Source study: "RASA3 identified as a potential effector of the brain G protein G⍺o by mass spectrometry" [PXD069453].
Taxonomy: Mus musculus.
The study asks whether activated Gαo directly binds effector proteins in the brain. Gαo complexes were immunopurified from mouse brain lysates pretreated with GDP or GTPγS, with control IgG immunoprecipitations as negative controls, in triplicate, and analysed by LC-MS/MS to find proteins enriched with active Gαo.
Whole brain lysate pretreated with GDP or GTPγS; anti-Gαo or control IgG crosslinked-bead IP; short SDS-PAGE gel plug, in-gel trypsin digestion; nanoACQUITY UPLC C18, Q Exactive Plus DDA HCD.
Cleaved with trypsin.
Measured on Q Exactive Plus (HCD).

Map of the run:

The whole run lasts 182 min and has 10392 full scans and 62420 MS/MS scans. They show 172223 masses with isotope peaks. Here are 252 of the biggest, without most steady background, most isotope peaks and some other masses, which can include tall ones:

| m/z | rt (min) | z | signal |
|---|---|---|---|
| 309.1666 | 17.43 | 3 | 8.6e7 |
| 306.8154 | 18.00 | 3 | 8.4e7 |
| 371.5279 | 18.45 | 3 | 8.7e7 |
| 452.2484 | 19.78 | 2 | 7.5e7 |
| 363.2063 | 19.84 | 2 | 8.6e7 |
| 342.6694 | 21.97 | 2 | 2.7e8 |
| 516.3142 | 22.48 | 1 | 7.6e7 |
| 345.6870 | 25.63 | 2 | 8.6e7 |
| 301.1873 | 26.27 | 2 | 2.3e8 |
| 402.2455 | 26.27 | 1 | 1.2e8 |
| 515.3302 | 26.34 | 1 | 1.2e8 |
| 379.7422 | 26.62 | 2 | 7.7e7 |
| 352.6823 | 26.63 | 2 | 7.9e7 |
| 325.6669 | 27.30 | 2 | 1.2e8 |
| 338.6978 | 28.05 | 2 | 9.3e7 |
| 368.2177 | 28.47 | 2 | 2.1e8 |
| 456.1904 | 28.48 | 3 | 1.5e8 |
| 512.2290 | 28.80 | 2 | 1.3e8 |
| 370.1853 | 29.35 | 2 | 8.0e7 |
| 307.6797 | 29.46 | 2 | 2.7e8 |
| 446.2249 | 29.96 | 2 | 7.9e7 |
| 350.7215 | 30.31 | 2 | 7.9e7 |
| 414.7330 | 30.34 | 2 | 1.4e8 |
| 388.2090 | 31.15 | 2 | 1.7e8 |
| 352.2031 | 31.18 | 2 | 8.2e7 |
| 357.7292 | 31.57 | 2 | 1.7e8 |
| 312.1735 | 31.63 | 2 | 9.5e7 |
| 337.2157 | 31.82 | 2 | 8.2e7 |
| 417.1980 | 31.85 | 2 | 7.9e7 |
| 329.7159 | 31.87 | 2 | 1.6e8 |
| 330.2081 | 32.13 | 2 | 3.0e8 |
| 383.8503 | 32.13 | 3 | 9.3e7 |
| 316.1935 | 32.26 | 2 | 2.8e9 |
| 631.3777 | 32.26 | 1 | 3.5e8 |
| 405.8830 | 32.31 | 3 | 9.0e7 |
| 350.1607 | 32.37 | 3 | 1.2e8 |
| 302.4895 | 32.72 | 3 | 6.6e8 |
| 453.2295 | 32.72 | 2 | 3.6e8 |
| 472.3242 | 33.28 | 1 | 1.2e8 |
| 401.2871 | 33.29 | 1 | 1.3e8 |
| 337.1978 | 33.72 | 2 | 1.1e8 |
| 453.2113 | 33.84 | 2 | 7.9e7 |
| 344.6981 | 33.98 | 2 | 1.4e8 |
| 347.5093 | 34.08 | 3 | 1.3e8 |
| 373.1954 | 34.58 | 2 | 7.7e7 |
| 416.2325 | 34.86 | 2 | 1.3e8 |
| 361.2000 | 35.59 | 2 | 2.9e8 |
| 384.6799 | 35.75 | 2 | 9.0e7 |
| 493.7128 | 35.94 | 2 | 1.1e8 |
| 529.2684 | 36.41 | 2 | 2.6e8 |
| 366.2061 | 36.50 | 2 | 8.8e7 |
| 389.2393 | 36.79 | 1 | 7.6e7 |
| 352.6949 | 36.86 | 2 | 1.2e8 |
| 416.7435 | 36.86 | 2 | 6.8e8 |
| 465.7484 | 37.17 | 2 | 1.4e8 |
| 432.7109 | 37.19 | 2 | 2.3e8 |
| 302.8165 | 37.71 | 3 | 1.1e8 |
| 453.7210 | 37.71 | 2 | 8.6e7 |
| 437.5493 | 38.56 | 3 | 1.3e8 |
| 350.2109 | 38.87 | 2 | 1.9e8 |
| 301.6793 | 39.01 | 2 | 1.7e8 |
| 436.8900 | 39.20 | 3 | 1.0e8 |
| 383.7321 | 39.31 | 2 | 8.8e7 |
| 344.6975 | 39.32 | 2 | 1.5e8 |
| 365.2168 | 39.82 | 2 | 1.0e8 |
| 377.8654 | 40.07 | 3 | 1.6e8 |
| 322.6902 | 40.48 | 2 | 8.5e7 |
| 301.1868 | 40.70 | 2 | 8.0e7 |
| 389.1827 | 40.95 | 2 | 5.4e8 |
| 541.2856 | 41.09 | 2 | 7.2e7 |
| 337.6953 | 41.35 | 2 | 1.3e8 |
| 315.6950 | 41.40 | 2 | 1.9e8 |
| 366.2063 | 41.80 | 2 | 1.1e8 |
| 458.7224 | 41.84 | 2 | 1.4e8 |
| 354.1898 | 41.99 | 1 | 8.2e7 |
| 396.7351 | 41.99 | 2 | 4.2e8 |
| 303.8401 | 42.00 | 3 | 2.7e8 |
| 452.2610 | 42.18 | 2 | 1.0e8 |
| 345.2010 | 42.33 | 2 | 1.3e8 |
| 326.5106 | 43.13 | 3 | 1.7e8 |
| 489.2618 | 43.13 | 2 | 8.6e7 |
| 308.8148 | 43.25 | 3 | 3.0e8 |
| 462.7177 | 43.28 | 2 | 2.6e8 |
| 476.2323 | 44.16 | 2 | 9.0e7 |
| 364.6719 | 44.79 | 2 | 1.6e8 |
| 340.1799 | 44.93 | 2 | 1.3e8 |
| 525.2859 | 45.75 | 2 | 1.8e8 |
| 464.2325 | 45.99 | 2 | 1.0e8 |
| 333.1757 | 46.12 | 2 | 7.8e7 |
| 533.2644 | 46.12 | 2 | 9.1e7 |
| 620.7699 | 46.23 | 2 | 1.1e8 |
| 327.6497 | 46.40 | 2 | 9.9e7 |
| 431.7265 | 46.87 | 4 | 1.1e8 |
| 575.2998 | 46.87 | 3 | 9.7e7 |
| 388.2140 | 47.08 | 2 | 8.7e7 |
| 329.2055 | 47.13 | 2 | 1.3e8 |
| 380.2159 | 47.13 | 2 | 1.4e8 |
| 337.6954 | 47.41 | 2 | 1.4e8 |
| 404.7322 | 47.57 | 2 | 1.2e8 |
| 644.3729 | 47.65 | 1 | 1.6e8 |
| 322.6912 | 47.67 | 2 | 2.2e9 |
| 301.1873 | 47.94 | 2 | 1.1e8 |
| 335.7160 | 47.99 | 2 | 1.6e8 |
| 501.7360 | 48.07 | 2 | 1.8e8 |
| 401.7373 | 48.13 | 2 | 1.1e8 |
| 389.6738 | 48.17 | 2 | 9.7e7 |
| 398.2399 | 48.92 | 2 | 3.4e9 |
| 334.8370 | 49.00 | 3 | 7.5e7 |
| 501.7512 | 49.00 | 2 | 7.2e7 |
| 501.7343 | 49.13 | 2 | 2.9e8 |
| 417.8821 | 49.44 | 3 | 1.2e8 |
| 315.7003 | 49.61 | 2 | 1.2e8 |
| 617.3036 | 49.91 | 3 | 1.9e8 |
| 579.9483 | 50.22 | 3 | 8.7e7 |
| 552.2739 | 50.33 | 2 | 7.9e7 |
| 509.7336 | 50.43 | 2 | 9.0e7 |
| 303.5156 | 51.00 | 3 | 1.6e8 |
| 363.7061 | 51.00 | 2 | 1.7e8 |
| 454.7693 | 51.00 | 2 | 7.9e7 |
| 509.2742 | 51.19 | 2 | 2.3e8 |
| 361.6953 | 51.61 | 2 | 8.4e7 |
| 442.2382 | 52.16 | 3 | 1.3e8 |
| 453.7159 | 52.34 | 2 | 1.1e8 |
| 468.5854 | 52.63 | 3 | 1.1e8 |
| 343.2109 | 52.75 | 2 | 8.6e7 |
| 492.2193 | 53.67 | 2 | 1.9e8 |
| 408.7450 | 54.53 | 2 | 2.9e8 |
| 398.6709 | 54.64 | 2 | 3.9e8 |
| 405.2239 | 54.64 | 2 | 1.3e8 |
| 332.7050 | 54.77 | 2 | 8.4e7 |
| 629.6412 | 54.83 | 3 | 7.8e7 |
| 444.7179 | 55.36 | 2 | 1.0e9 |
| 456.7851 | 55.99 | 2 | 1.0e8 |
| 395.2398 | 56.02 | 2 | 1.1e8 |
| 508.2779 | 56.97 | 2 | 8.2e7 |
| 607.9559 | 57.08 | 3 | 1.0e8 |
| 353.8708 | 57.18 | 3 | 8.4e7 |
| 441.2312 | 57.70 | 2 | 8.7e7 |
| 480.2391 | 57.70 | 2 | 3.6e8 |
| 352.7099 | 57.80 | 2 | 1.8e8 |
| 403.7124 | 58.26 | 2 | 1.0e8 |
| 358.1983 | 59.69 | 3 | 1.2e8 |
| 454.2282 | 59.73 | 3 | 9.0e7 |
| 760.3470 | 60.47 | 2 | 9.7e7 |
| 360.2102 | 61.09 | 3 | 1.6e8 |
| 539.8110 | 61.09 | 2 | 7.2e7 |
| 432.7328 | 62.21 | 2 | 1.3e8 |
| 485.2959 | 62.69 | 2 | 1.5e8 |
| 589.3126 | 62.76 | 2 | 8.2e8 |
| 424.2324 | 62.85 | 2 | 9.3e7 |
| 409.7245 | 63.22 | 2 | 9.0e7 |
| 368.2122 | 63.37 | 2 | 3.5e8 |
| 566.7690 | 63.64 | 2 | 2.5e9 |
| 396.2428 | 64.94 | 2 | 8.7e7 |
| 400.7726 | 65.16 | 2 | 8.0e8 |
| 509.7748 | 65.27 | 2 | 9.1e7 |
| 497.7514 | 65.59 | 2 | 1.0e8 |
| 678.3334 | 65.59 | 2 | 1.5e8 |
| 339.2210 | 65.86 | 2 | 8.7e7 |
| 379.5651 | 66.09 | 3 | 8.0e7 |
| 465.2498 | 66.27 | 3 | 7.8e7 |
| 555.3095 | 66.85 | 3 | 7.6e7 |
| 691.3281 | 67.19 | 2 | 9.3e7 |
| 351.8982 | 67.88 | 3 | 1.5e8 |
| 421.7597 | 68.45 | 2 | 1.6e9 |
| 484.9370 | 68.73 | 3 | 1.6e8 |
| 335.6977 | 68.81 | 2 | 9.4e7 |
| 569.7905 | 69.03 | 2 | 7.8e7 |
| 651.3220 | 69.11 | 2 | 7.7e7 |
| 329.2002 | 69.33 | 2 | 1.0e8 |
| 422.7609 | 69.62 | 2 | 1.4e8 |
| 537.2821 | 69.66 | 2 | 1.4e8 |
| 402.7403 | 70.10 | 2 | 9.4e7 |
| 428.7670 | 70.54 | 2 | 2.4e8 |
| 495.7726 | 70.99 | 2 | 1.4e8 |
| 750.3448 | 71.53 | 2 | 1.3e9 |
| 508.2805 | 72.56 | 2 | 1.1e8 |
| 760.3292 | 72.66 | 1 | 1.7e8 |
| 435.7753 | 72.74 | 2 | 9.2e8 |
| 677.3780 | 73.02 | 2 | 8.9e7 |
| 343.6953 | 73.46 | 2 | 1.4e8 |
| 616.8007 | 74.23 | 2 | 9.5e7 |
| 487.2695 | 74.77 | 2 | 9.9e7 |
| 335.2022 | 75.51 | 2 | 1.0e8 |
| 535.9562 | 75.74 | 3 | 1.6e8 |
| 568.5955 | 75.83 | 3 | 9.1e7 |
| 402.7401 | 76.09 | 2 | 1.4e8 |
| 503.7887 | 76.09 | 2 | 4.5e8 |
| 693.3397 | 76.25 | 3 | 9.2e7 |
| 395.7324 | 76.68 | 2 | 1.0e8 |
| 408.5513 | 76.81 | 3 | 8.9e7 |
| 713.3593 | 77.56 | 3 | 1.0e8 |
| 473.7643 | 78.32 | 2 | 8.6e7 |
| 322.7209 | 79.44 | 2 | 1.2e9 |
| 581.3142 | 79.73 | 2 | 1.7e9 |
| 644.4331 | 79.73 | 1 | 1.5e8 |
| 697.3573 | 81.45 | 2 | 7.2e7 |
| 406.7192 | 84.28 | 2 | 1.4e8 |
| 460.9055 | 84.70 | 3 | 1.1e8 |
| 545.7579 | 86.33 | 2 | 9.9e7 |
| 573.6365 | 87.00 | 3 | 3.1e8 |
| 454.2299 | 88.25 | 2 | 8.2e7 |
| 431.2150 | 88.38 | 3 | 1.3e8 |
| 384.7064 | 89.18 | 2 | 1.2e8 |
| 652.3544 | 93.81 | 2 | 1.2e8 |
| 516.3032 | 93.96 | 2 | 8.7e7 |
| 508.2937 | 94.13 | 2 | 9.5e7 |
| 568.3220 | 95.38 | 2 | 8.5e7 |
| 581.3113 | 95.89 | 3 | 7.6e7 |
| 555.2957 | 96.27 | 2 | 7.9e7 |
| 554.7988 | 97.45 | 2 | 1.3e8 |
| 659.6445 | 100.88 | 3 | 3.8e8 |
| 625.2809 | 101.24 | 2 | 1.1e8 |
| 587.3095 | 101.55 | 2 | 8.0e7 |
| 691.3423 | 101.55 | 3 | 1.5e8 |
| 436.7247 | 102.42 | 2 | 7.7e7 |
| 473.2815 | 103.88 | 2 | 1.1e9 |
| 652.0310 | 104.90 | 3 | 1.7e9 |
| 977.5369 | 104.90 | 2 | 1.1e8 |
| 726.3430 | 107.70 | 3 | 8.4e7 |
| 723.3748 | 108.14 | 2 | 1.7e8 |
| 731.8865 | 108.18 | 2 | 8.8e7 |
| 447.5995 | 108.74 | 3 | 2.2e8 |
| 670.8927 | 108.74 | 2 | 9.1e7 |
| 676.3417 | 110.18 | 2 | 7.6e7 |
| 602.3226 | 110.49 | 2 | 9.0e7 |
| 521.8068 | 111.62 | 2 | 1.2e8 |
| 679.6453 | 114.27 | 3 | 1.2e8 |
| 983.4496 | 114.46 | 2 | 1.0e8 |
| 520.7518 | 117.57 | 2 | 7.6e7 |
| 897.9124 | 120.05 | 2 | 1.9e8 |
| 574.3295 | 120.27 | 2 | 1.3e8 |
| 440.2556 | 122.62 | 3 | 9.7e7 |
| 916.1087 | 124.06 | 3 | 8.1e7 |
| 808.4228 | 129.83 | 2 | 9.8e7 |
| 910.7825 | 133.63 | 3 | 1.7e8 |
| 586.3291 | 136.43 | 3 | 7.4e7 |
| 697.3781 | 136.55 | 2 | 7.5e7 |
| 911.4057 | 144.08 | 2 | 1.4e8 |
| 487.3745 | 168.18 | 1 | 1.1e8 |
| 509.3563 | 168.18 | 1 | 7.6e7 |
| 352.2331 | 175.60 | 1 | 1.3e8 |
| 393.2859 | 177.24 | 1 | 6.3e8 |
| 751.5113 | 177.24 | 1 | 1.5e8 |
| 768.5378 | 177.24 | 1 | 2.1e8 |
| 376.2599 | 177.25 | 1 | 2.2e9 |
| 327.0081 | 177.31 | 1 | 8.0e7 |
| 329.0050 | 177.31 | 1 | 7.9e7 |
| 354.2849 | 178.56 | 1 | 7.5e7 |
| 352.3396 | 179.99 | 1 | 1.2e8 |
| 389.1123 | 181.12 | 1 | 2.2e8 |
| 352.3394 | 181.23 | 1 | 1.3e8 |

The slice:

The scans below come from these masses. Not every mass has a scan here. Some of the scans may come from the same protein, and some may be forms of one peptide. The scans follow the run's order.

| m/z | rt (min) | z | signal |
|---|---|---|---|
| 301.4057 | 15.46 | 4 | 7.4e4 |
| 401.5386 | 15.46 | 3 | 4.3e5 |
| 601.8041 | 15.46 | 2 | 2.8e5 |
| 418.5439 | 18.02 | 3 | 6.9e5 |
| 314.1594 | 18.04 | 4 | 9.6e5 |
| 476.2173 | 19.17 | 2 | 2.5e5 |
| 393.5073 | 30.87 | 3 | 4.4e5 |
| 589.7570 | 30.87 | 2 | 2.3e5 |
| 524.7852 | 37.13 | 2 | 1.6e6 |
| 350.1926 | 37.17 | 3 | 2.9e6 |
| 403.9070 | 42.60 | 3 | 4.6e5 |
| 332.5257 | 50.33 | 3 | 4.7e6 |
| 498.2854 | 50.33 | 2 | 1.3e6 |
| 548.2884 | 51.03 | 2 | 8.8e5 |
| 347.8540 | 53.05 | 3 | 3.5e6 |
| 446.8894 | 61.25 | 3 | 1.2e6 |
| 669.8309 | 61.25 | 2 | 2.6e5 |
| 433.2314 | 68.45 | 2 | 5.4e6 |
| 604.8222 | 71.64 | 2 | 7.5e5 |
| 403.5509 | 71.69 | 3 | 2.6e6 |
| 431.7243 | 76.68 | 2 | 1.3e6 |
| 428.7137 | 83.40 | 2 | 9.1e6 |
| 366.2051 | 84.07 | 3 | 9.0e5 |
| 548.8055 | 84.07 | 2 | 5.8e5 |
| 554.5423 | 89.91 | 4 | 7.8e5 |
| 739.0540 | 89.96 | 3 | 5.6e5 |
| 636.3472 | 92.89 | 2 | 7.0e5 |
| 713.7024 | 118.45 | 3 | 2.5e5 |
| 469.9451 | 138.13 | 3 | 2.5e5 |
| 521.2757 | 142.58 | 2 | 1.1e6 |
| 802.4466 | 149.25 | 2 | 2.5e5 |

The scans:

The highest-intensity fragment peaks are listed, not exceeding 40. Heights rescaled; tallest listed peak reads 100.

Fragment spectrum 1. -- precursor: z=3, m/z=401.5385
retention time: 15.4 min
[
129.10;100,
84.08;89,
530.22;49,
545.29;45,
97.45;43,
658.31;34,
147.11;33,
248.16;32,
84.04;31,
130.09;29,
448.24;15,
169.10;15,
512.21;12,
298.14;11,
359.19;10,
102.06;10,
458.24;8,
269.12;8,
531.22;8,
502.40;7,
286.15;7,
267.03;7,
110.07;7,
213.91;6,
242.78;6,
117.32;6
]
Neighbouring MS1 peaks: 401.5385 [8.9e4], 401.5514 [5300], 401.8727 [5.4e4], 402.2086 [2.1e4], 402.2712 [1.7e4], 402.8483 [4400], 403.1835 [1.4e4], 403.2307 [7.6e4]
Likeliest peptide: EREDKPAETK, probability 99%
What each peak is:
[
129.10;100 (y(1)-H2O),
84.08;89 (immonium K-NH3),
530.22;49 (b(4)),
545.29;45 (y(5)),
97.45;43 (?),
658.31;34 (b(5)),
147.11;33 (y(1)),
248.16;32 (y(2)),
84.04;31 (immonium E-H2O),
130.09;29 (y(1)-NH3),
448.24;15 (y(4)),
169.10;15 (int(PA)),
512.21;12 (b(4)-H2O),
298.14;11 (int(PAE)),
359.19;10 (y(3)-H2O),
102.06;10 (a(1)),
458.24;8 (?),
269.12;8 (b(2)-NH3),
531.22;8 (?),
502.40;7 (?),
286.15;7 (b(2)),
267.03;7 (?),
110.07;7 (?),
213.91;6 (?),
242.78;6 (?),
117.32;6 (?)
]

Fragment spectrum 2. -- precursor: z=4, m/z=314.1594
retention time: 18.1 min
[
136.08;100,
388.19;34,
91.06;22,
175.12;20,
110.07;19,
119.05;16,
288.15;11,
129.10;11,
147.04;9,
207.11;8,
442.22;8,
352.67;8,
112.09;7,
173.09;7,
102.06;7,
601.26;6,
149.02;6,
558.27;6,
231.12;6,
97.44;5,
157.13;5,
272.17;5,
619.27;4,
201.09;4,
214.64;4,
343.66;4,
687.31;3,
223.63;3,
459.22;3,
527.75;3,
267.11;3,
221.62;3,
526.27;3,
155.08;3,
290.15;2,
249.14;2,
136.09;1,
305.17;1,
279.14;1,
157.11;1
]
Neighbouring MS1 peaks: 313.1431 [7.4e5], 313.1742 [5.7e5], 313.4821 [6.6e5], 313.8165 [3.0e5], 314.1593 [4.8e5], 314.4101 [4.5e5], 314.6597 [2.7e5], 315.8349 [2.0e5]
Likeliest peptide: AKHENMDRPR, probability 99%
What each peak is:
[
136.08;100 (?),
388.19;34 (?),
91.06;22 (?),
175.12;20 (y(1)),
110.07;19 (immonium H),
119.05;16 (?),
288.15;11 (?),
129.10;11 (?),
147.04;9 (?),
207.11;8 (?),
442.22;8 (?),
352.67;8 (?),
112.09;7 (immonium R-NH3),
173.09;7 (?),
102.06;7 (immonium E),
601.26;6 (?),
149.02;6 (?),
558.27;6 (?),
231.12;6 (?),
97.44;5 (?),
157.13;5 (?),
272.17;5 (y(2)),
619.27;4 (?),
201.09;4 (?),
214.64;4 (y(3)++),
343.66;4 (?),
687.31;3 (?),
223.63;3 (?),
459.22;3 (y(7)++),
527.75;3 (y(8)++),
267.11;3 (?),
221.62;3 (?),
526.27;3 (y(4)-NH3),
155.08;3 (?),
290.15;2 (?),
249.14;2 (?),
136.09;1 (?),
305.17;1 (?),
279.14;1 (?),
157.11;1 (y(1)-H2O)
]

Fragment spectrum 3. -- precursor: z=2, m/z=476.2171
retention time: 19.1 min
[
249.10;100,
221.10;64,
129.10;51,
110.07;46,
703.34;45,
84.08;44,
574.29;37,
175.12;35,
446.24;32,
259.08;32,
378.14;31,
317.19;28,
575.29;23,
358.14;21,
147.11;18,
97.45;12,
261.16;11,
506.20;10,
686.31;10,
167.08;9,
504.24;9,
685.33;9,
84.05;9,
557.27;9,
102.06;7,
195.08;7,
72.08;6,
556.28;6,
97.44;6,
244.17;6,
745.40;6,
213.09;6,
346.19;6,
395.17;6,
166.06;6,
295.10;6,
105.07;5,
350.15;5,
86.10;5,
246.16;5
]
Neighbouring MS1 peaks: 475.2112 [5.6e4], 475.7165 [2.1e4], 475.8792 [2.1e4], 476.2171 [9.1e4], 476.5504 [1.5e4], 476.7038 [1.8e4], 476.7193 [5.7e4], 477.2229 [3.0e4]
Likeliest peptide: (pyro)-QHEQEAAR, probability 99%
What each peak is:
[
249.10;100 (b(2)),
221.10;64 (a(2)),
129.10;51 (?),
110.07;46 (immonium H),
703.34;45 (y(6)),
84.08;44 (?),
574.29;37 (y(5)),
175.12;35 (y(1)),
446.24;32 (y(4)),
259.08;32 (?),
378.14;31 (b(3)),
317.19;28 (y(3)),
575.29;23 (?),
358.14;21 (?),
147.11;18 (?),
97.45;12 (?),
261.16;11 (?),
506.20;10 (b(4)),
686.31;10 (y(6)-NH3),
167.08;9 (?),
504.24;9 (?),
685.33;9 (y(6)-H2O),
84.05;9 (a(1)),
557.27;9 (y(5)-NH3),
102.06;7 (immonium E),
195.08;7 (?),
72.08;6 (?),
556.28;6 (y(5)-H2O),
97.44;6 (?),
244.17;6 (?),
745.40;6 (?),
213.09;6 (?),
346.19;6 (?),
395.17;6 (int(HEQ)),
166.06;6 (?),
295.10;6 (?),
105.07;5 (?),
350.15;5 (a(3)),
86.10;5 (?),
246.16;5 (y(2))
]

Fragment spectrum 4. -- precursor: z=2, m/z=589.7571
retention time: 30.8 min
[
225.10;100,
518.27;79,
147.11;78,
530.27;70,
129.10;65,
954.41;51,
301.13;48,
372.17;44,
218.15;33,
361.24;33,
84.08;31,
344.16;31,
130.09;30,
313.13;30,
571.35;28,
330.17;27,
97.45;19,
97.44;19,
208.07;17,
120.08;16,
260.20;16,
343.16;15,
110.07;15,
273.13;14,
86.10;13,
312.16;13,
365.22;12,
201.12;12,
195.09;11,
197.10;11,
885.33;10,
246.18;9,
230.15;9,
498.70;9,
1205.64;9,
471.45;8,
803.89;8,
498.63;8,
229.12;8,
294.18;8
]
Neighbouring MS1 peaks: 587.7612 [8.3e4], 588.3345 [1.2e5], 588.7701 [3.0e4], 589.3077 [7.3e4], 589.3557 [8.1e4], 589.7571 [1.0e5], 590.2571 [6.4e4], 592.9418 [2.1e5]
Likeliest peptide: SHSDNGTDAFK, probability 90%
What each peak is:
[
225.10;100 (b(2)),
518.27;79 (?),
147.11;78 (y(1)),
530.27;70 (?),
129.10;65 (y(1)-H2O),
954.41;51 (y(9)),
301.13;48 (?),
372.17;44 (?),
218.15;33 (?),
361.24;33 (?),
84.08;31 (immonium K-NH3),
344.16;31 (?),
130.09;30 (y(1)-NH3),
313.13;30 (?),
571.35;28 (?),
330.17;27 (?),
97.45;19 (?),
97.44;19 (?),
208.07;17 (?),
120.08;16 (immonium F),
260.20;16 (?),
343.16;15 (?),
110.07;15 (immonium H),
273.13;14 (?),
86.10;13 (?),
312.16;13 (?),
365.22;12 (y(3)),
201.12;12 (?),
195.09;11 (?),
197.10;11 (a(2)),
885.33;10 (b(9)),
246.18;9 (?),
230.15;9 (?),
498.70;9 (?),
1205.64;9 (?),
471.45;8 (?),
803.89;8 (?),
498.63;8 (?),
229.12;8 (?),
294.18;8 (y(2))
]

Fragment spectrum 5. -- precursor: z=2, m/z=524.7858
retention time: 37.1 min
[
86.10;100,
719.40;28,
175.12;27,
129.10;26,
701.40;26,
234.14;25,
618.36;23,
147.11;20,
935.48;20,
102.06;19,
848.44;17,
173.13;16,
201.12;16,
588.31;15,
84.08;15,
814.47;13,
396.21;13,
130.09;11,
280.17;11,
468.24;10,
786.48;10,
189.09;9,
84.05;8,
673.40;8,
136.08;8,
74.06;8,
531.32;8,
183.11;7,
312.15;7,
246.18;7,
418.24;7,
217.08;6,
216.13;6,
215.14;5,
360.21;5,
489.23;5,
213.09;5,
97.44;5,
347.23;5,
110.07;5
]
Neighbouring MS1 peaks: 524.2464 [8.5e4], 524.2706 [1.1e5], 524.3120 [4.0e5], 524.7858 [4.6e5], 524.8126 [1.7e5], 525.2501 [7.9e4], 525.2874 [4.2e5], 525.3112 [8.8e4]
Likeliest peptide: LSETSIKDR, probability 99%
What each peak is:
[
86.10;100 (immonium L/I),
719.40;28 (y(6)),
175.12;27 (y(1)),
129.10;26 (?),
701.40;26 (y(6)-H2O),
234.14;25 (?),
618.36;23 (y(5)),
147.11;20 (?),
935.48;20 (y(8)),
102.06;19 (immonium E),
848.44;17 (y(7)),
173.13;16 (a(2)),
201.12;16 (b(2)),
588.31;15 (?),
84.08;15 (immonium K-NH3),
814.47;13 (?),
396.21;13 (?),
130.09;11 (?),
280.17;11 (?),
468.24;10 (y(8)++),
786.48;10 (?),
189.09;9 (int(TS)),
84.05;8 (immonium E-H2O),
673.40;8 (?),
136.08;8 (?),
74.06;8 (immonium T),
531.32;8 (y(4)),
183.11;7 (b(2)-H2O),
312.15;7 (b(3)-H2O),
246.18;7 (?),
418.24;7 (y(3)),
217.08;6 (int(SE)),
216.13;6 (?),
215.14;5 (?),
360.21;5 (y(6)++),
489.23;5 (?),
213.09;5 (?),
97.44;5 (?),
347.23;5 (?),
110.07;5 (?)
]

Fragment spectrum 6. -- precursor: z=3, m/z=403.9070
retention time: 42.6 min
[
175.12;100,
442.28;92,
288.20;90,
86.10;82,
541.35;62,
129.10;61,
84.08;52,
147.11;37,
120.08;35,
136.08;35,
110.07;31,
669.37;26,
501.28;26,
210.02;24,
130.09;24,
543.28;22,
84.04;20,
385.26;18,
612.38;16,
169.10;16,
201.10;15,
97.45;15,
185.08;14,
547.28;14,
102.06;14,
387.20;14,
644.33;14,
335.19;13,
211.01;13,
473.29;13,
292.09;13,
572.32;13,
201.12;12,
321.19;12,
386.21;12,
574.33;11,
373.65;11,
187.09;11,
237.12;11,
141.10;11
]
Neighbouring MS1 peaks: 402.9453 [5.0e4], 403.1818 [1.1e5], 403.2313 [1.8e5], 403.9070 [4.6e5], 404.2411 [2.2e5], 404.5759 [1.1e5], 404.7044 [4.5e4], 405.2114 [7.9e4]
Likeliest peptide: RKSEPAVGPLR, probability 99%
What each peak is:
[
175.12;100 (y(1)),
442.28;92 (y(4)),
288.20;90 (y(2)),
86.10;82 (immonium L/I),
541.35;62 (y(5)),
129.10;61 (?),
84.08;52 (immonium K-NH3),
147.11;37 (?),
120.08;35 (?),
136.08;35 (?),
110.07;31 (?),
669.37;26 (b(6)),
501.28;26 (b(4)),
210.02;24 (?),
130.09;24 (?),
543.28;22 (?),
84.04;20 (immonium E-H2O),
385.26;18 (y(3)),
612.38;16 (y(6)),
169.10;16 (int(PA)),
201.10;15 (?),
97.45;15 (?),
185.08;14 (?),
547.28;14 (?),
102.06;14 (immonium E),
387.20;14 (?),
644.33;14 (?),
335.19;13 (b(6)++),
211.01;13 (?),
473.29;13 (?),
292.09;13 (?),
572.32;13 (?),
201.12;12 (?),
321.19;12 (?),
386.21;12 (?),
574.33;11 (?),
373.65;11 (?),
187.09;11 (?),
237.12;11 (?),
141.10;11 (int(PA-CO))
]

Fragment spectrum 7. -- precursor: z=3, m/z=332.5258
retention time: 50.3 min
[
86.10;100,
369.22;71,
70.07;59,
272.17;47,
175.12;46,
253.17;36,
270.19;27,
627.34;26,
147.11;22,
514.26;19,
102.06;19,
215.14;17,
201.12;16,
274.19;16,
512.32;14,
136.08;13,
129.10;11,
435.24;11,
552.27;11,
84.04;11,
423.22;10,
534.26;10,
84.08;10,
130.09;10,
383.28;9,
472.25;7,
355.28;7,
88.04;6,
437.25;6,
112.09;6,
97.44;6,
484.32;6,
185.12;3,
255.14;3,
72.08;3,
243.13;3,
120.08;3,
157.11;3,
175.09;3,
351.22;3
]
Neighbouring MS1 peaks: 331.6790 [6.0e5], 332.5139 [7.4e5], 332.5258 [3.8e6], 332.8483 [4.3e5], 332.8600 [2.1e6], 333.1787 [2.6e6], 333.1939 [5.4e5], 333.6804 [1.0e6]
Likeliest peptide: IRIEDPPR, probability 99%
What each peak is:
[
86.10;100 (immonium L/I),
369.22;71 (y(3)),
70.07;59 (immonium P),
272.17;47 (y(2)),
175.12;46 (y(1)),
253.17;36 (b(2)-NH3),
270.19;27 (b(2)),
627.34;26 (b(5)),
147.11;22 (?),
514.26;19 (int(RIED)),
102.06;19 (immonium E),
215.14;17 (int(IE-CO)),
201.12;16 (?),
274.19;16 (?),
512.32;14 (b(4)),
136.08;13 (?),
129.10;11 (?),
435.24;11 (?),
552.27;11 (?),
84.04;11 (immonium E-H2O),
423.22;10 (?),
534.26;10 (?),
84.08;10 (?),
130.09;10 (?),
383.28;9 (b(3)),
472.25;7 (?),
355.28;7 (a(3)),
88.04;6 (immonium D),
437.25;6 (?),
112.09;6 (immonium R-NH3),
97.44;6 (?),
484.32;6 (a(4)),
185.12;3 (y(3)++),
255.14;3 (y(2)-NH3),
72.08;3 (?),
243.13;3 (int(IE)),
120.08;3 (?),
157.11;3 (y(1)-H2O),
175.09;3 (?),
351.22;3 (y(3)-H2O)
]

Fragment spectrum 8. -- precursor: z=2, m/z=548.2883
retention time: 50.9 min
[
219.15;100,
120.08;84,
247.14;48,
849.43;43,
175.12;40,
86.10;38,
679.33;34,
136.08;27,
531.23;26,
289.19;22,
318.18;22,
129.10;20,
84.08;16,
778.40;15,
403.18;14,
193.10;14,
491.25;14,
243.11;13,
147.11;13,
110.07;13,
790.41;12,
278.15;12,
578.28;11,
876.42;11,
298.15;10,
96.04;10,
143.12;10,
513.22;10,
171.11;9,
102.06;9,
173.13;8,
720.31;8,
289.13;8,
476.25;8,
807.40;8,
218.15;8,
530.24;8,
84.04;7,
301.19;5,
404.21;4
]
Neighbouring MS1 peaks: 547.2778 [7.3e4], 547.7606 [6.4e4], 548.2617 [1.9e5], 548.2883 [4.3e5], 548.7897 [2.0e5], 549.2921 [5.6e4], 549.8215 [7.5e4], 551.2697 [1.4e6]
Likeliest peptide: FVAVTSSN(deam)AAK, probability 99%
What each peak is:
[
219.15;100 (a(2)),
120.08;84 (immonium F),
247.14;48 (b(2)),
849.43;43 (y(9)),
175.12;40 (?),
86.10;38 (?),
679.33;34 (y(7)),
136.08;27 (?),
531.23;26 (?),
289.19;22 (y(3)),
318.18;22 (b(3)),
129.10;20 (y(1)-H2O),
84.08;16 (immonium K-NH3),
778.40;15 (y(8)),
403.18;14 (?),
193.10;14 (?),
491.25;14 (y(5)),
243.11;13 (?),
147.11;13 (y(1)),
110.07;13 (?),
790.41;12 (?),
278.15;12 (?),
578.28;11 (y(6)),
876.42;11 (?),
298.15;10 (?),
96.04;10 (?),
143.12;10 (int(VA-CO)),
513.22;10 (?),
171.11;9 (int(VA)),
102.06;9 (?),
173.13;8 (?),
720.31;8 (?),
289.13;8 (?),
476.25;8 (?),
807.40;8 (b(8)),
218.15;8 (y(2)),
530.24;8 (?),
84.04;7 (?),
301.19;5 (?),
404.21;4 (y(4))
]

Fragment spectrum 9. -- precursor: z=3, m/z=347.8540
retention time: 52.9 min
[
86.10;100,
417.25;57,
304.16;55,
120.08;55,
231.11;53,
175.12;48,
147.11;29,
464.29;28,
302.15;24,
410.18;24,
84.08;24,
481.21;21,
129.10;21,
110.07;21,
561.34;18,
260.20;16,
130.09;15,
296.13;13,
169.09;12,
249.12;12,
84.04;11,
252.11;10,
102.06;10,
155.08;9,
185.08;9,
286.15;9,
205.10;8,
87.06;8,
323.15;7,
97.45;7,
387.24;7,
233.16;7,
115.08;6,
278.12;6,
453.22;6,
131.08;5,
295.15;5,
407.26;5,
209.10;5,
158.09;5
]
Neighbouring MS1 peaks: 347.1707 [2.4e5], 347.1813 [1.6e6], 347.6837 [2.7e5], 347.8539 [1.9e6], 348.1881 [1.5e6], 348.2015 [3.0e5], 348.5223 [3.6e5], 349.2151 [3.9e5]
Likeliest peptide: SAHNAPGFLK, probability 99%
What each peak is:
[
86.10;100 (immonium L/I),
417.25;57 (?),
304.16;55 (?),
120.08;55 (immonium F),
231.11;53 (?),
175.12;48 (?),
147.11;29 (y(1)),
464.29;28 (y(4)),
302.15;24 (int(PGF)),
410.18;24 (b(4)),
84.08;24 (immonium K-NH3),
481.21;21 (b(5)),
129.10;21 (y(1)-H2O),
110.07;21 (immonium H),
561.34;18 (y(5)),
260.20;16 (y(2)),
130.09;15 (y(1)-NH3),
296.13;13 (b(3)),
169.09;12 (?),
249.12;12 (?),
84.04;11 (?),
252.11;10 (int(HN)),
102.06;10 (?),
155.08;9 (int(PG)),
185.08;9 (?),
286.15;9 (?),
205.10;8 (int(GF)),
87.06;8 (immonium N),
323.15;7 (int(AHN)),
97.45;7 (?),
387.24;7 (?),
233.16;7 (?),
115.08;6 (?),
278.12;6 (b(3)-H2O),
453.22;6 (a(5)),
131.08;5 (a(2)),
295.15;5 (?),
407.26;5 (y(3)),
209.10;5 (int(AH)),
158.09;5 (?)
]

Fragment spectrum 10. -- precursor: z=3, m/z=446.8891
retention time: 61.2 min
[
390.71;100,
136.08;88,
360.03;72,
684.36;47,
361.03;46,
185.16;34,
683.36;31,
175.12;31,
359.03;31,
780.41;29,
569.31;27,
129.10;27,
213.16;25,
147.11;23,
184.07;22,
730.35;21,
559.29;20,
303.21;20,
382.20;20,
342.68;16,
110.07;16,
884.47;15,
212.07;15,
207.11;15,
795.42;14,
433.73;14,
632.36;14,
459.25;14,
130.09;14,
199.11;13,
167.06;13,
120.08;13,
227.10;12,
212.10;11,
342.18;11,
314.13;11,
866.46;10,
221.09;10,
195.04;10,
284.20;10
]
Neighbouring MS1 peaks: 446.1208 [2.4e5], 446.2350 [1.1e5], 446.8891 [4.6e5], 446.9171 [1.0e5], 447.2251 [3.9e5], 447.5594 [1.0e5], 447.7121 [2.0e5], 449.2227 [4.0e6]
Likeliest peptide: NNPESLPQHFR, probability 90%
What each peak is:
[
390.71;100 (y(6)-NH3++),
136.08;88 (?),
360.03;72 (?),
684.36;47 (y(5)),
361.03;46 (?),
185.16;34 (?),
683.36;31 (?),
175.12;31 (y(1)),
359.03;31 (?),
780.41;29 (y(6)-NH3),
569.31;27 (?),
129.10;27 (?),
213.16;25 (?),
147.11;23 (?),
184.07;22 (?),
730.35;21 (?),
559.29;20 (?),
303.21;20 (?),
382.20;20 (?),
342.68;16 (y(5)++),
110.07;16 (immonium H),
884.47;15 (y(7)),
212.07;15 (b(2)-NH3),
207.11;15 (?),
795.42;14 (?),
433.73;14 (y(7)-H2O++),
632.36;14 (?),
459.25;14 (y(3)),
130.09;14 (?),
199.11;13 (?),
167.06;13 (?),
120.08;13 (immonium F),
227.10;12 (?),
212.10;11 (?),
342.18;11 (?),
314.13;11 (int(PES)),
866.46;10 (y(7)-H2O),
221.09;10 (?),
195.04;10 (?),
284.20;10 (?)
]

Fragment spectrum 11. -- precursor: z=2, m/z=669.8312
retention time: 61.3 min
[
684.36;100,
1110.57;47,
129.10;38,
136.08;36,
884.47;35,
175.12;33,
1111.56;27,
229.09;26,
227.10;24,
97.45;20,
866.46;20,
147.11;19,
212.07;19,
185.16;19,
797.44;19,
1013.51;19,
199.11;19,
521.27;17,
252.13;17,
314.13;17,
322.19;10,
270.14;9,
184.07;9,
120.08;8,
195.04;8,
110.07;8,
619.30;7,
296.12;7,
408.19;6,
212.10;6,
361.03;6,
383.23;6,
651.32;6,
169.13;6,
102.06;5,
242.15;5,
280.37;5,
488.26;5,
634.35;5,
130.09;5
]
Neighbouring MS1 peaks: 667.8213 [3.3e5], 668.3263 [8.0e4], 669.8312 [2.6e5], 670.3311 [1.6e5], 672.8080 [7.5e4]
The same neutral mass as scan 10, in a different charge state and at about the same time. The peaks in common include scan 10's y(1), y(5) and y(7).
Likeliest peptide: NNPESLPQHFR, probability 99%
What each peak is:
[
684.36;100 (y(5)),
1110.57;47 (y(9)),
129.10;38 (?),
136.08;36 (?),
884.47;35 (y(7)),
175.12;33 (y(1)),
1111.56;27 (?),
229.09;26 (b(2)),
227.10;24 (int(PE)),
97.45;20 (?),
866.46;20 (y(7)-H2O),
147.11;19 (?),
212.07;19 (b(2)-NH3),
185.16;19 (?),
797.44;19 (y(6)),
1013.51;19 (y(8)),
199.11;19 (int(PE-CO)),
521.27;17 (?),
252.13;17 (?),
314.13;17 (int(PES)),
322.19;10 (y(2)),
270.14;9 (?),
184.07;9 (?),
120.08;8 (immonium F),
195.04;8 (?),
110.07;8 (immonium H),
619.30;7 (?),
296.12;7 (int(PES-H2O)),
408.19;6 (?),
212.10;6 (int(NP)),
361.03;6 (?),
383.23;6 (?),
651.32;6 (?),
169.13;6 (?),
102.06;5 (immonium E),
242.15;5 (?),
280.37;5 (?),
488.26;5 (?),
634.35;5 (?),
130.09;5 (?)
]

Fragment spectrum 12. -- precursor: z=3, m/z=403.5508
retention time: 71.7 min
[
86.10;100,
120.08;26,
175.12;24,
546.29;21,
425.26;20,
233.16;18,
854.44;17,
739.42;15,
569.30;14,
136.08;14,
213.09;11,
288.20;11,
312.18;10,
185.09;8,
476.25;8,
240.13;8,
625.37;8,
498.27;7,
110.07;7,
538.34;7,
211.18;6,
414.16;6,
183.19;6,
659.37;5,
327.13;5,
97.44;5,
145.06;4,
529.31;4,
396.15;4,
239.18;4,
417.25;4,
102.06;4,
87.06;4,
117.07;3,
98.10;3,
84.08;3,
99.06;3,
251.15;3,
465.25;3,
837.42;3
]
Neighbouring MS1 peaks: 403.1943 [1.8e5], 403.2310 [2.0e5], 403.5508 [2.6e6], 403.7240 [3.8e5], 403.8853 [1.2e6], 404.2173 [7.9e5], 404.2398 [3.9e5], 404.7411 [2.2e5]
Likeliest peptide: GSLPDNSILHR, probability 99%
What each peak is:
[
86.10;100 (immonium L/I),
120.08;26 (?),
175.12;24 (y(1)),
546.29;21 (?),
425.26;20 (y(3)),
233.16;18 (?),
854.44;17 (y(7)),
739.42;15 (y(6)),
569.30;14 (?),
136.08;14 (?),
213.09;11 (int(PD)),
288.20;11 (?),
312.18;10 (y(2)),
185.09;8 (int(PD-CO)),
476.25;8 (y(8)++),
240.13;8 (b(3)-H2O),
625.37;8 (y(5)),
498.27;7 (?),
110.07;7 (immonium H),
538.34;7 (y(4)),
211.18;6 (?),
414.16;6 (int(PDNS)),
183.19;6 (?),
659.37;5 (?),
327.13;5 (int(PDN)),
97.44;5 (?),
145.06;4 (b(2)),
529.31;4 (?),
396.15;4 (?),
239.18;4 (?),
417.25;4 (?),
102.06;4 (?),
87.06;4 (immonium N),
117.07;3 (a(2)),
98.10;3 (?),
84.08;3 (?),
99.06;3 (?),
251.15;3 (int(LH)),
465.25;3 (?),
837.42;3 (y(7)-NH3)
]

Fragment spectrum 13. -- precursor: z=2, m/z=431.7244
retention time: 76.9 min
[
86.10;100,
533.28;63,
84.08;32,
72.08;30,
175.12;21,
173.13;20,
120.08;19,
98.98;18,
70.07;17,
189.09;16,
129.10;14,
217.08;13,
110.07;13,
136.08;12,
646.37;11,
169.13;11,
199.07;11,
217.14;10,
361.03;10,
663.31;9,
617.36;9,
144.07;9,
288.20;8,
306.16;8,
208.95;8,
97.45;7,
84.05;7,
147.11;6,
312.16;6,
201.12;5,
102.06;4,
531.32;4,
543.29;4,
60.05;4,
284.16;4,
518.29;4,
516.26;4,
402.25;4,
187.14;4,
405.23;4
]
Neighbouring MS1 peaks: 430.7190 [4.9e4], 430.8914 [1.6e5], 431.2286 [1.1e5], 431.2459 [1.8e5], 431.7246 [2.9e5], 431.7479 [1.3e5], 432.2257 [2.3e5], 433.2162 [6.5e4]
Likeliest peptide: DTLPNFR, probability 45%
What each peak is:
[
86.10;100 (immonium L/I),
533.28;63 (y(4)),
84.08;32 (?),
72.08;30 (?),
175.12;21 (y(1)),
173.13;20 (?),
120.08;19 (immonium F),
98.98;18 (?),
70.07;17 (immonium P),
189.09;16 (a(2)),
129.10;14 (?),
217.08;13 (b(2)),
110.07;13 (?),
136.08;12 (?),
646.37;11 (y(5)),
169.13;11 (?),
199.07;11 (b(2)-H2O),
217.14;10 (?),
361.03;10 (?),
663.31;9 (?),
617.36;9 (?),
144.07;9 (?),
288.20;8 (?),
306.16;8 (?),
208.95;8 (?),
97.45;7 (?),
84.05;7 (?),
147.11;6 (?),
312.16;6 (b(3)-H2O),
201.12;5 (?),
102.06;4 (?),
531.32;4 (?),
543.29;4 (?),
60.05;4 (?),
284.16;4 (?),
518.29;4 (?),
516.26;4 (y(4)-NH3),
402.25;4 (?),
187.14;4 (?),
405.23;4 (?)
]

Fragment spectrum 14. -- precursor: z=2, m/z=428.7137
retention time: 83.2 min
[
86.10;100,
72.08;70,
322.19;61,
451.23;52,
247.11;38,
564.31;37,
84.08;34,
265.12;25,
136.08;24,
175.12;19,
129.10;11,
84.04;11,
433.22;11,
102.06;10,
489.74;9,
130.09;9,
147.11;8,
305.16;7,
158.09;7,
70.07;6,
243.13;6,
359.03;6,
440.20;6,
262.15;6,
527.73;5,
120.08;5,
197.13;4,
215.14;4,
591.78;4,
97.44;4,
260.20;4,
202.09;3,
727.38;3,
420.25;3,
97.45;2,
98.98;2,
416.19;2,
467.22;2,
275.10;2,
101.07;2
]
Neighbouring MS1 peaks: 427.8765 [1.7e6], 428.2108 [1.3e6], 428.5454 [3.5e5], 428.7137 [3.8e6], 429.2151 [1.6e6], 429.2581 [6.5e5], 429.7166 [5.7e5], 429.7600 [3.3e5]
Likeliest peptide: none found

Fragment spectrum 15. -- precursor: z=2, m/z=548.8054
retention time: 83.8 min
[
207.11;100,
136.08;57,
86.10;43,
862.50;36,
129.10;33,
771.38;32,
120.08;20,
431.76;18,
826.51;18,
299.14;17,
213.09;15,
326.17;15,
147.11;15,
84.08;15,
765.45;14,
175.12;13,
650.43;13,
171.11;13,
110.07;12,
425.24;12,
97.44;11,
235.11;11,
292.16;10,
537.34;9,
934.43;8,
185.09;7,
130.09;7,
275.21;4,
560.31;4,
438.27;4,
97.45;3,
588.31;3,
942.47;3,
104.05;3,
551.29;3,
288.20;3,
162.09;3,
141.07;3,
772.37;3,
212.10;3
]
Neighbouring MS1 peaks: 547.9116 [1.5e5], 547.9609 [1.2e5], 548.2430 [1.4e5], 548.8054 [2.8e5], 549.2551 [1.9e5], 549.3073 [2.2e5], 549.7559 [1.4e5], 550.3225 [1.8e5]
Likeliest peptide: SFPDIVYKK, probability 99%
What each peak is:
[
207.11;100 (a(2)),
136.08;57 (immonium Y),
86.10;43 (immonium L/I),
862.50;36 (y(7)),
129.10;33 (y(1)-H2O),
771.38;32 (?),
120.08;20 (immonium F),
431.76;18 (y(7)++),
826.51;18 (?),
299.14;17 (?),
213.09;15 (int(PD)),
326.17;15 (int(PDI)),
147.11;15 (y(1)),
84.08;15 (immonium K-NH3),
765.45;14 (y(6)),
175.12;13 (?),
650.43;13 (y(5)),
171.11;13 (?),
110.07;12 (?),
425.24;12 (int(PDIV)),
97.44;11 (?),
235.11;11 (b(2)),
292.16;10 (int(YK)),
537.34;9 (y(4)),
934.43;8 (?),
185.09;7 (int(PD-CO)),
130.09;7 (y(1)-NH3),
275.21;4 (y(2)),
560.31;4 (?),
438.27;4 (y(3)),
97.45;3 (?),
588.31;3 (int(PDIVY)),
942.47;3 (?),
104.05;3 (?),
551.29;3 (?),
288.20;3 (?),
162.09;3 (?),
141.07;3 (?),
772.37;3 (?),
212.10;3 (?)
]

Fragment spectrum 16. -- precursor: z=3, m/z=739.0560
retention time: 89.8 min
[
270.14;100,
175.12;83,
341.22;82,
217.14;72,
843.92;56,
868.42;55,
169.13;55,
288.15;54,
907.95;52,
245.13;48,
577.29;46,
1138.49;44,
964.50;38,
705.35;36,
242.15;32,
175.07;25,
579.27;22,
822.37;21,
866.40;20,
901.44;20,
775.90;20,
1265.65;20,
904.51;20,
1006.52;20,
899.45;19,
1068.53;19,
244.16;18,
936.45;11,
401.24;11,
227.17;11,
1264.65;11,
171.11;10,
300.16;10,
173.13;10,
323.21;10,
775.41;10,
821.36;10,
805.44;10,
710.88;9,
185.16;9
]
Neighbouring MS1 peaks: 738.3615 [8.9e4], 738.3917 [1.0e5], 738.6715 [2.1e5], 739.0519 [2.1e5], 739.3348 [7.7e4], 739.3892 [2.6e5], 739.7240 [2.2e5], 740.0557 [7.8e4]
Likeliest peptide: SSILQHERPVSIYQSSIDR, probability 99%
What each peak is:
[
270.14;100 (b(3)-H2O),
175.12;83 (y(1)),
341.22;82 (?),
217.14;72 (?),
843.92;56 (y(14)++),
868.42;55 (y(7)),
169.13;55 (?),
288.15;54 (b(3)),
907.95;52 (y(15)++),
245.13;48 (?),
577.29;46 (y(5)),
1138.49;44 (?),
964.50;38 (y(16)++),
705.35;36 (y(6)),
242.15;32 (int(LQ)),
175.07;25 (b(2)),
579.27;22 (?),
822.37;21 (?),
866.40;20 (?),
901.44;20 (?),
775.90;20 (?),
1265.65;20 (?),
904.51;20 (?),
1006.52;20 (?),
899.45;19 (y(15)-NH3++),
1068.53;19 (y(9)),
244.16;18 (?),
936.45;11 (?),
401.24;11 (b(4)),
227.17;11 (int(IL)),
1264.65;11 (y(11)),
171.11;10 (?),
300.16;10 (?),
173.13;10 (?),
323.21;10 (?),
775.41;10 (y(13)++),
821.36;10 (?),
805.44;10 (?),
710.88;9 (y(12)++),
185.16;9 (?)
]

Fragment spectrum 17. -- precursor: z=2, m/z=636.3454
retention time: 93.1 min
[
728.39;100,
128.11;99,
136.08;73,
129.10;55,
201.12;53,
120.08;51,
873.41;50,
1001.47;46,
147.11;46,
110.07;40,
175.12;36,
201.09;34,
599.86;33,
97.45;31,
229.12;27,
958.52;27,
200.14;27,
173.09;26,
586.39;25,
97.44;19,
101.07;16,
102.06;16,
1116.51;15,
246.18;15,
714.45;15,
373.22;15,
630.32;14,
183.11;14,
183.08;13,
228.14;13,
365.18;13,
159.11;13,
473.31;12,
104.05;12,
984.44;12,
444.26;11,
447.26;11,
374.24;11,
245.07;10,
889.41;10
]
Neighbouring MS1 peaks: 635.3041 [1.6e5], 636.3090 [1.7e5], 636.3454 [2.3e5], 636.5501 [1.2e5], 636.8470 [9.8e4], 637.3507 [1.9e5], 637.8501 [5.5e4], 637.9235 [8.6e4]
Likeliest peptide: EALDEQLVQVK, probability 99%
What each peak is:
[
728.39;100 (?),
128.11;99 (?),
136.08;73 (?),
129.10;55 (y(1)-H2O),
201.12;53 (?),
120.08;51 (?),
873.41;50 (?),
1001.47;46 (?),
147.11;46 (y(1)),
110.07;40 (?),
175.12;36 (?),
201.09;34 (b(2)),
599.86;33 (?),
97.45;31 (?),
229.12;27 (?),
958.52;27 (y(8)),
200.14;27 (?),
173.09;26 (a(2)),
586.39;25 (y(5)),
97.44;19 (?),
101.07;16 (immonium Q),
102.06;16 (a(1)),
1116.51;15 (?),
246.18;15 (y(2)),
714.45;15 (y(6)),
373.22;15 (?),
630.32;14 (?),
183.11;14 (?),
183.08;13 (b(2)-H2O),
228.14;13 (?),
365.18;13 (?),
159.11;13 (?),
473.31;12 (y(4)),
104.05;12 (?),
984.44;12 (?),
444.26;11 (?),
447.26;11 (?),
374.24;11 (y(3)),
245.07;10 (?),
889.41;10 (?)
]

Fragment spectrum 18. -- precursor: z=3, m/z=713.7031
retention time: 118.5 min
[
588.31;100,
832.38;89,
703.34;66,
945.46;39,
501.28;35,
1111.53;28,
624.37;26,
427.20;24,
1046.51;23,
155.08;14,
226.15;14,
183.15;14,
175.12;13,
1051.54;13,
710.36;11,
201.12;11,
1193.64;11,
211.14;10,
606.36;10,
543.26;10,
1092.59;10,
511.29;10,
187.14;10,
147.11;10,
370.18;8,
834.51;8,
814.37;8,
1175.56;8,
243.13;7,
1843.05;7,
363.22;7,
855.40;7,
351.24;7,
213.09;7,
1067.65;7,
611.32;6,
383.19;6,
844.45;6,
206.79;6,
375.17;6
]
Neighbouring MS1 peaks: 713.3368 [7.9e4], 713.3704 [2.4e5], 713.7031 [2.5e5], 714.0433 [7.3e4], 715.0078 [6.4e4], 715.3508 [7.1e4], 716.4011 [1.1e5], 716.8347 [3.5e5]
Likeliest peptide: none found

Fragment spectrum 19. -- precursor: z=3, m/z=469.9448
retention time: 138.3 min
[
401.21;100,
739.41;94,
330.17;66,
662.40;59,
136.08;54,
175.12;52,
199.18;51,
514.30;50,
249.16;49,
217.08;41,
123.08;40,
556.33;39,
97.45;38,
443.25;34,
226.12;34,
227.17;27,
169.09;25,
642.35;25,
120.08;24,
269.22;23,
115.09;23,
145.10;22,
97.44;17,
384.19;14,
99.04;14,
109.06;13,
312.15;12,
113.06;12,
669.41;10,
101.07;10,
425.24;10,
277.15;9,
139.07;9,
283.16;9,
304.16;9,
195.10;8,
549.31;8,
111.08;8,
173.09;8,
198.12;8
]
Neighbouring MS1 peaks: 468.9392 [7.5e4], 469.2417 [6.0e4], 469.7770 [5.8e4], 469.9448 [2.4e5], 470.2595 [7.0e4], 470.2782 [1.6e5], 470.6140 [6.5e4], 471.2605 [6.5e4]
Likeliest peptide: LISELLPQIPER, probability 99%
What each peak is:
[
401.21;100 (y(3)),
739.41;94 (y(6)),
330.17;66 (int(ISE)),
662.40;59 (?),
136.08;54 (?),
175.12;52 (y(1)),
199.18;51 (a(2)),
514.30;50 (y(4)),
249.16;49 (?),
217.08;41 (int(SE)),
123.08;40 (?),
556.33;39 (b(5)),
97.45;38 (?),
443.25;34 (b(4)),
226.12;34 (int(PQ)),
227.17;27 (b(2)),
169.09;25 (?),
642.35;25 (y(5)),
120.08;24 (?),
269.22;23 (?),
115.09;23 (?),
145.10;22 (?),
97.44;17 (?),
384.19;14 (y(3)-NH3),
99.04;14 (?),
109.06;13 (?),
312.15;12 (int(ISE-H2O)),
113.06;12 (?),
669.41;10 (b(6)),
101.07;10 (immonium Q),
425.24;10 (b(4)-H2O),
277.15;9 (?),
139.07;9 (?),
283.16;9 (?),
304.16;9 (y(2)),
195.10;8 (?),
549.31;8 (?),
111.08;8 (?),
173.09;8 (?),
198.12;8 (int(PQ-CO))
]

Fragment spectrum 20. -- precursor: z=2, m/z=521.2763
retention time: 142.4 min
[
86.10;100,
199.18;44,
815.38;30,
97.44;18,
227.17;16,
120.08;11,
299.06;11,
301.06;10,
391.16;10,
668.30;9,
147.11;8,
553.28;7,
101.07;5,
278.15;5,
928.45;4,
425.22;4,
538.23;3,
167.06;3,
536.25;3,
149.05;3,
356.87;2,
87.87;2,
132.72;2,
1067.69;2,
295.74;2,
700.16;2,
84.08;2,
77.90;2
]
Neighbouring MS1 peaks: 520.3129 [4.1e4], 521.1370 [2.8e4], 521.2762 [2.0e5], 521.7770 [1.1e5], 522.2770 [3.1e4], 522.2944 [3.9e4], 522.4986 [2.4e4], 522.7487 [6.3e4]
Likeliest peptide: LLFDQFMK, probability 99%
What each peak is:
[
86.10;100 (immonium L/I),
199.18;44 (a(2)),
815.38;30 (y(6)),
97.44;18 (?),
227.17;16 (b(2)),
120.08;11 (immonium F),
299.06;11 (?),
301.06;10 (?),
391.16;10 (int(FDQ)),
668.30;9 (y(5)),
147.11;8 (y(1)),
553.28;7 (y(4)),
101.07;5 (immonium Q),
278.15;5 (y(2)),
928.45;4 (y(7)),
425.22;4 (y(3)),
538.23;3 (int(FDQF)),
167.06;3 (?),
536.25;3 (y(4)-NH3),
149.05;3 (?),
356.87;2 (?),
87.87;2 (?),
132.72;2 (?),
1067.69;2 (?),
295.74;2 (?),
700.16;2 (?),
84.08;2 (immonium K-NH3),
77.90;2 (?)
]

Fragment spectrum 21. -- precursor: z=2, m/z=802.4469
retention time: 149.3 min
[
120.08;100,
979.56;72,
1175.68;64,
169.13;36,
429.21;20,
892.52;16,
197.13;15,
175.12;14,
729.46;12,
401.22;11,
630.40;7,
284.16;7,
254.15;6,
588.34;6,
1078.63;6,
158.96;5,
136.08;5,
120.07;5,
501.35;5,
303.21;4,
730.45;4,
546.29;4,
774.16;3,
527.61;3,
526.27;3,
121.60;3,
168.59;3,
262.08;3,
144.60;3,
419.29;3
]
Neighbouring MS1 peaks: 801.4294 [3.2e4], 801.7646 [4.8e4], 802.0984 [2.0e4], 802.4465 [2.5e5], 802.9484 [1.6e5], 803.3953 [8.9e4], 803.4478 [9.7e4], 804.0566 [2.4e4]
Likeliest peptide: (pyro)-QGIFPVSYVEVVKR, probability 99%
What each peak is:
[
120.08;100 (immonium F),
979.56;72 (y(8)),
1175.68;64 (y(10)),
169.13;36 (int(PV-CO)),
429.21;20 (b(4)),
892.52;16 (y(7)),
197.13;15 (int(PV)),
175.12;14 (y(1)),
729.46;12 (y(6)),
401.22;11 (a(4)),
630.40;7 (y(5)),
284.16;7 (int(PVS)),
254.15;6 (a(3)),
588.34;6 (y(10)++),
1078.63;6 (y(9)),
158.96;5 (?),
136.08;5 (immonium Y),
120.07;5 (?),
501.35;5 (y(4)),
303.21;4 (y(2)),
730.45;4 (?),
546.29;4 (int(PVSYV)),
774.16;3 (?),
527.61;3 (?),
526.27;3 (b(5)),
121.60;3 (?),
168.59;3 (?),
262.08;3 (?),
144.60;3 (?),
419.29;3 (?)
]

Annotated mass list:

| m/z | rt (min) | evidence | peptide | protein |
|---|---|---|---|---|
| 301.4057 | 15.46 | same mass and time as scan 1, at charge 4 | EREDKPAETK | Lima1 |
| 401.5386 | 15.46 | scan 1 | EREDKPAETK | Lima1 |
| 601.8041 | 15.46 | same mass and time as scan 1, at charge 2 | EREDKPAETK | Lima1 |
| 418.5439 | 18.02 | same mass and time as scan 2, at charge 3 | AKHENMDRPR | Sorbs2 |
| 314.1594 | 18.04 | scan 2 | AKHENMDRPR | Sorbs2 |
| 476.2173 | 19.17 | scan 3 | (pyro)-QHEQEAAR | Jakmip1 |
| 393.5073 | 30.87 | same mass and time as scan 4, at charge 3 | SHSDNGTDAFK | Sorbs2 |
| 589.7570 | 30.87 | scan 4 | SHSDNGTDAFK | Sorbs2 |
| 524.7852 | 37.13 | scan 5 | LSETSIKDR | Lima1 |
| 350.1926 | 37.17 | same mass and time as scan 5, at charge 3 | LSETSIKDR | Lima1 |
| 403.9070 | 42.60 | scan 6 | RKSEPAVGPLR | Sorbs2 |
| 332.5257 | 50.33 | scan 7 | IRIEDPPR | Actr2 |
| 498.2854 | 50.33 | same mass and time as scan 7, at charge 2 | IRIEDPPR | Actr2 |
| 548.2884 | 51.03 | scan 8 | FVAVTSSN(deam)AAK | Dpysl5 |
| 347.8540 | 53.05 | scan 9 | SAHNAPGFLK | Sorbs2 |
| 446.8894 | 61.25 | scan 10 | NNPESLPQHFR | Lima1 |
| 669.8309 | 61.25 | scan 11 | NNPESLPQHFR | Lima1 |
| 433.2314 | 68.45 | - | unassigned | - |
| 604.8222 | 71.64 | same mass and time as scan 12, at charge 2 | GSLPDNSILHR | Sorbs2 |
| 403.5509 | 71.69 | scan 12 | GSLPDNSILHR | Sorbs2 |
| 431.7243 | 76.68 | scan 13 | DTLPNFR (only a guess) | Dnm3, if the peptide is right |
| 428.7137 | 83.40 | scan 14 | unassigned | - |
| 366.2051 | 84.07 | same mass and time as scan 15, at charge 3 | SFPDIVYKK | Dpysl5 |
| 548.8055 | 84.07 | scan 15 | SFPDIVYKK | Dpysl5 |
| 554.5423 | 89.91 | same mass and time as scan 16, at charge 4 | SSILQHERPVSIYQSSIDR | Sorbs2 |
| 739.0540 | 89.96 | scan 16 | SSILQHERPVSIYQSSIDR | Sorbs2 |
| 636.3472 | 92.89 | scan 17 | EALDEQLVQVK | Jakmip1 |
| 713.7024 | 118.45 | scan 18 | unassigned | - |
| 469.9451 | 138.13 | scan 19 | LISELLPQIPER | Sorbs2 |
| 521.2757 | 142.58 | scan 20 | LLFDQFMK | Them4 |
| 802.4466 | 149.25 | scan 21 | (pyro)-QGIFPVSYVEVVKR | Sorbs2 |

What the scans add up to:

- Scans 1, 5, 10 and 11: 3 peptides of LIM domain and actin-binding protein 1 (Lima1, Q9ERG0). These scans cover residues 55-65, 262-270 and 515-524 of its 753 residues.
- Scans 2, 4, 6, 9, 12, 16, 19 and 21: 8 peptides of Sorbin and SH3 domain-containing protein 2 (Sorbs2, Q3UTJ2). These scans cover residues 237-247, 300-318, 337-347, 522-531, 756-765, 828-850 and 1066-1079 of its 1180 residues.
- Scans 3 and 17: 2 peptides of Janus kinase and microtubule-interacting protein 1 (Jakmip1, Q8BVL9). These scans cover residues 94-101 and 241-251 of its 626 residues.
- Scans 8 and 15: 2 peptides of Dihydropyrimidinase-related protein 5 (Dpysl5, Q9EQF6). These scans cover residues 373-383 and 466-474 of its 564 residues.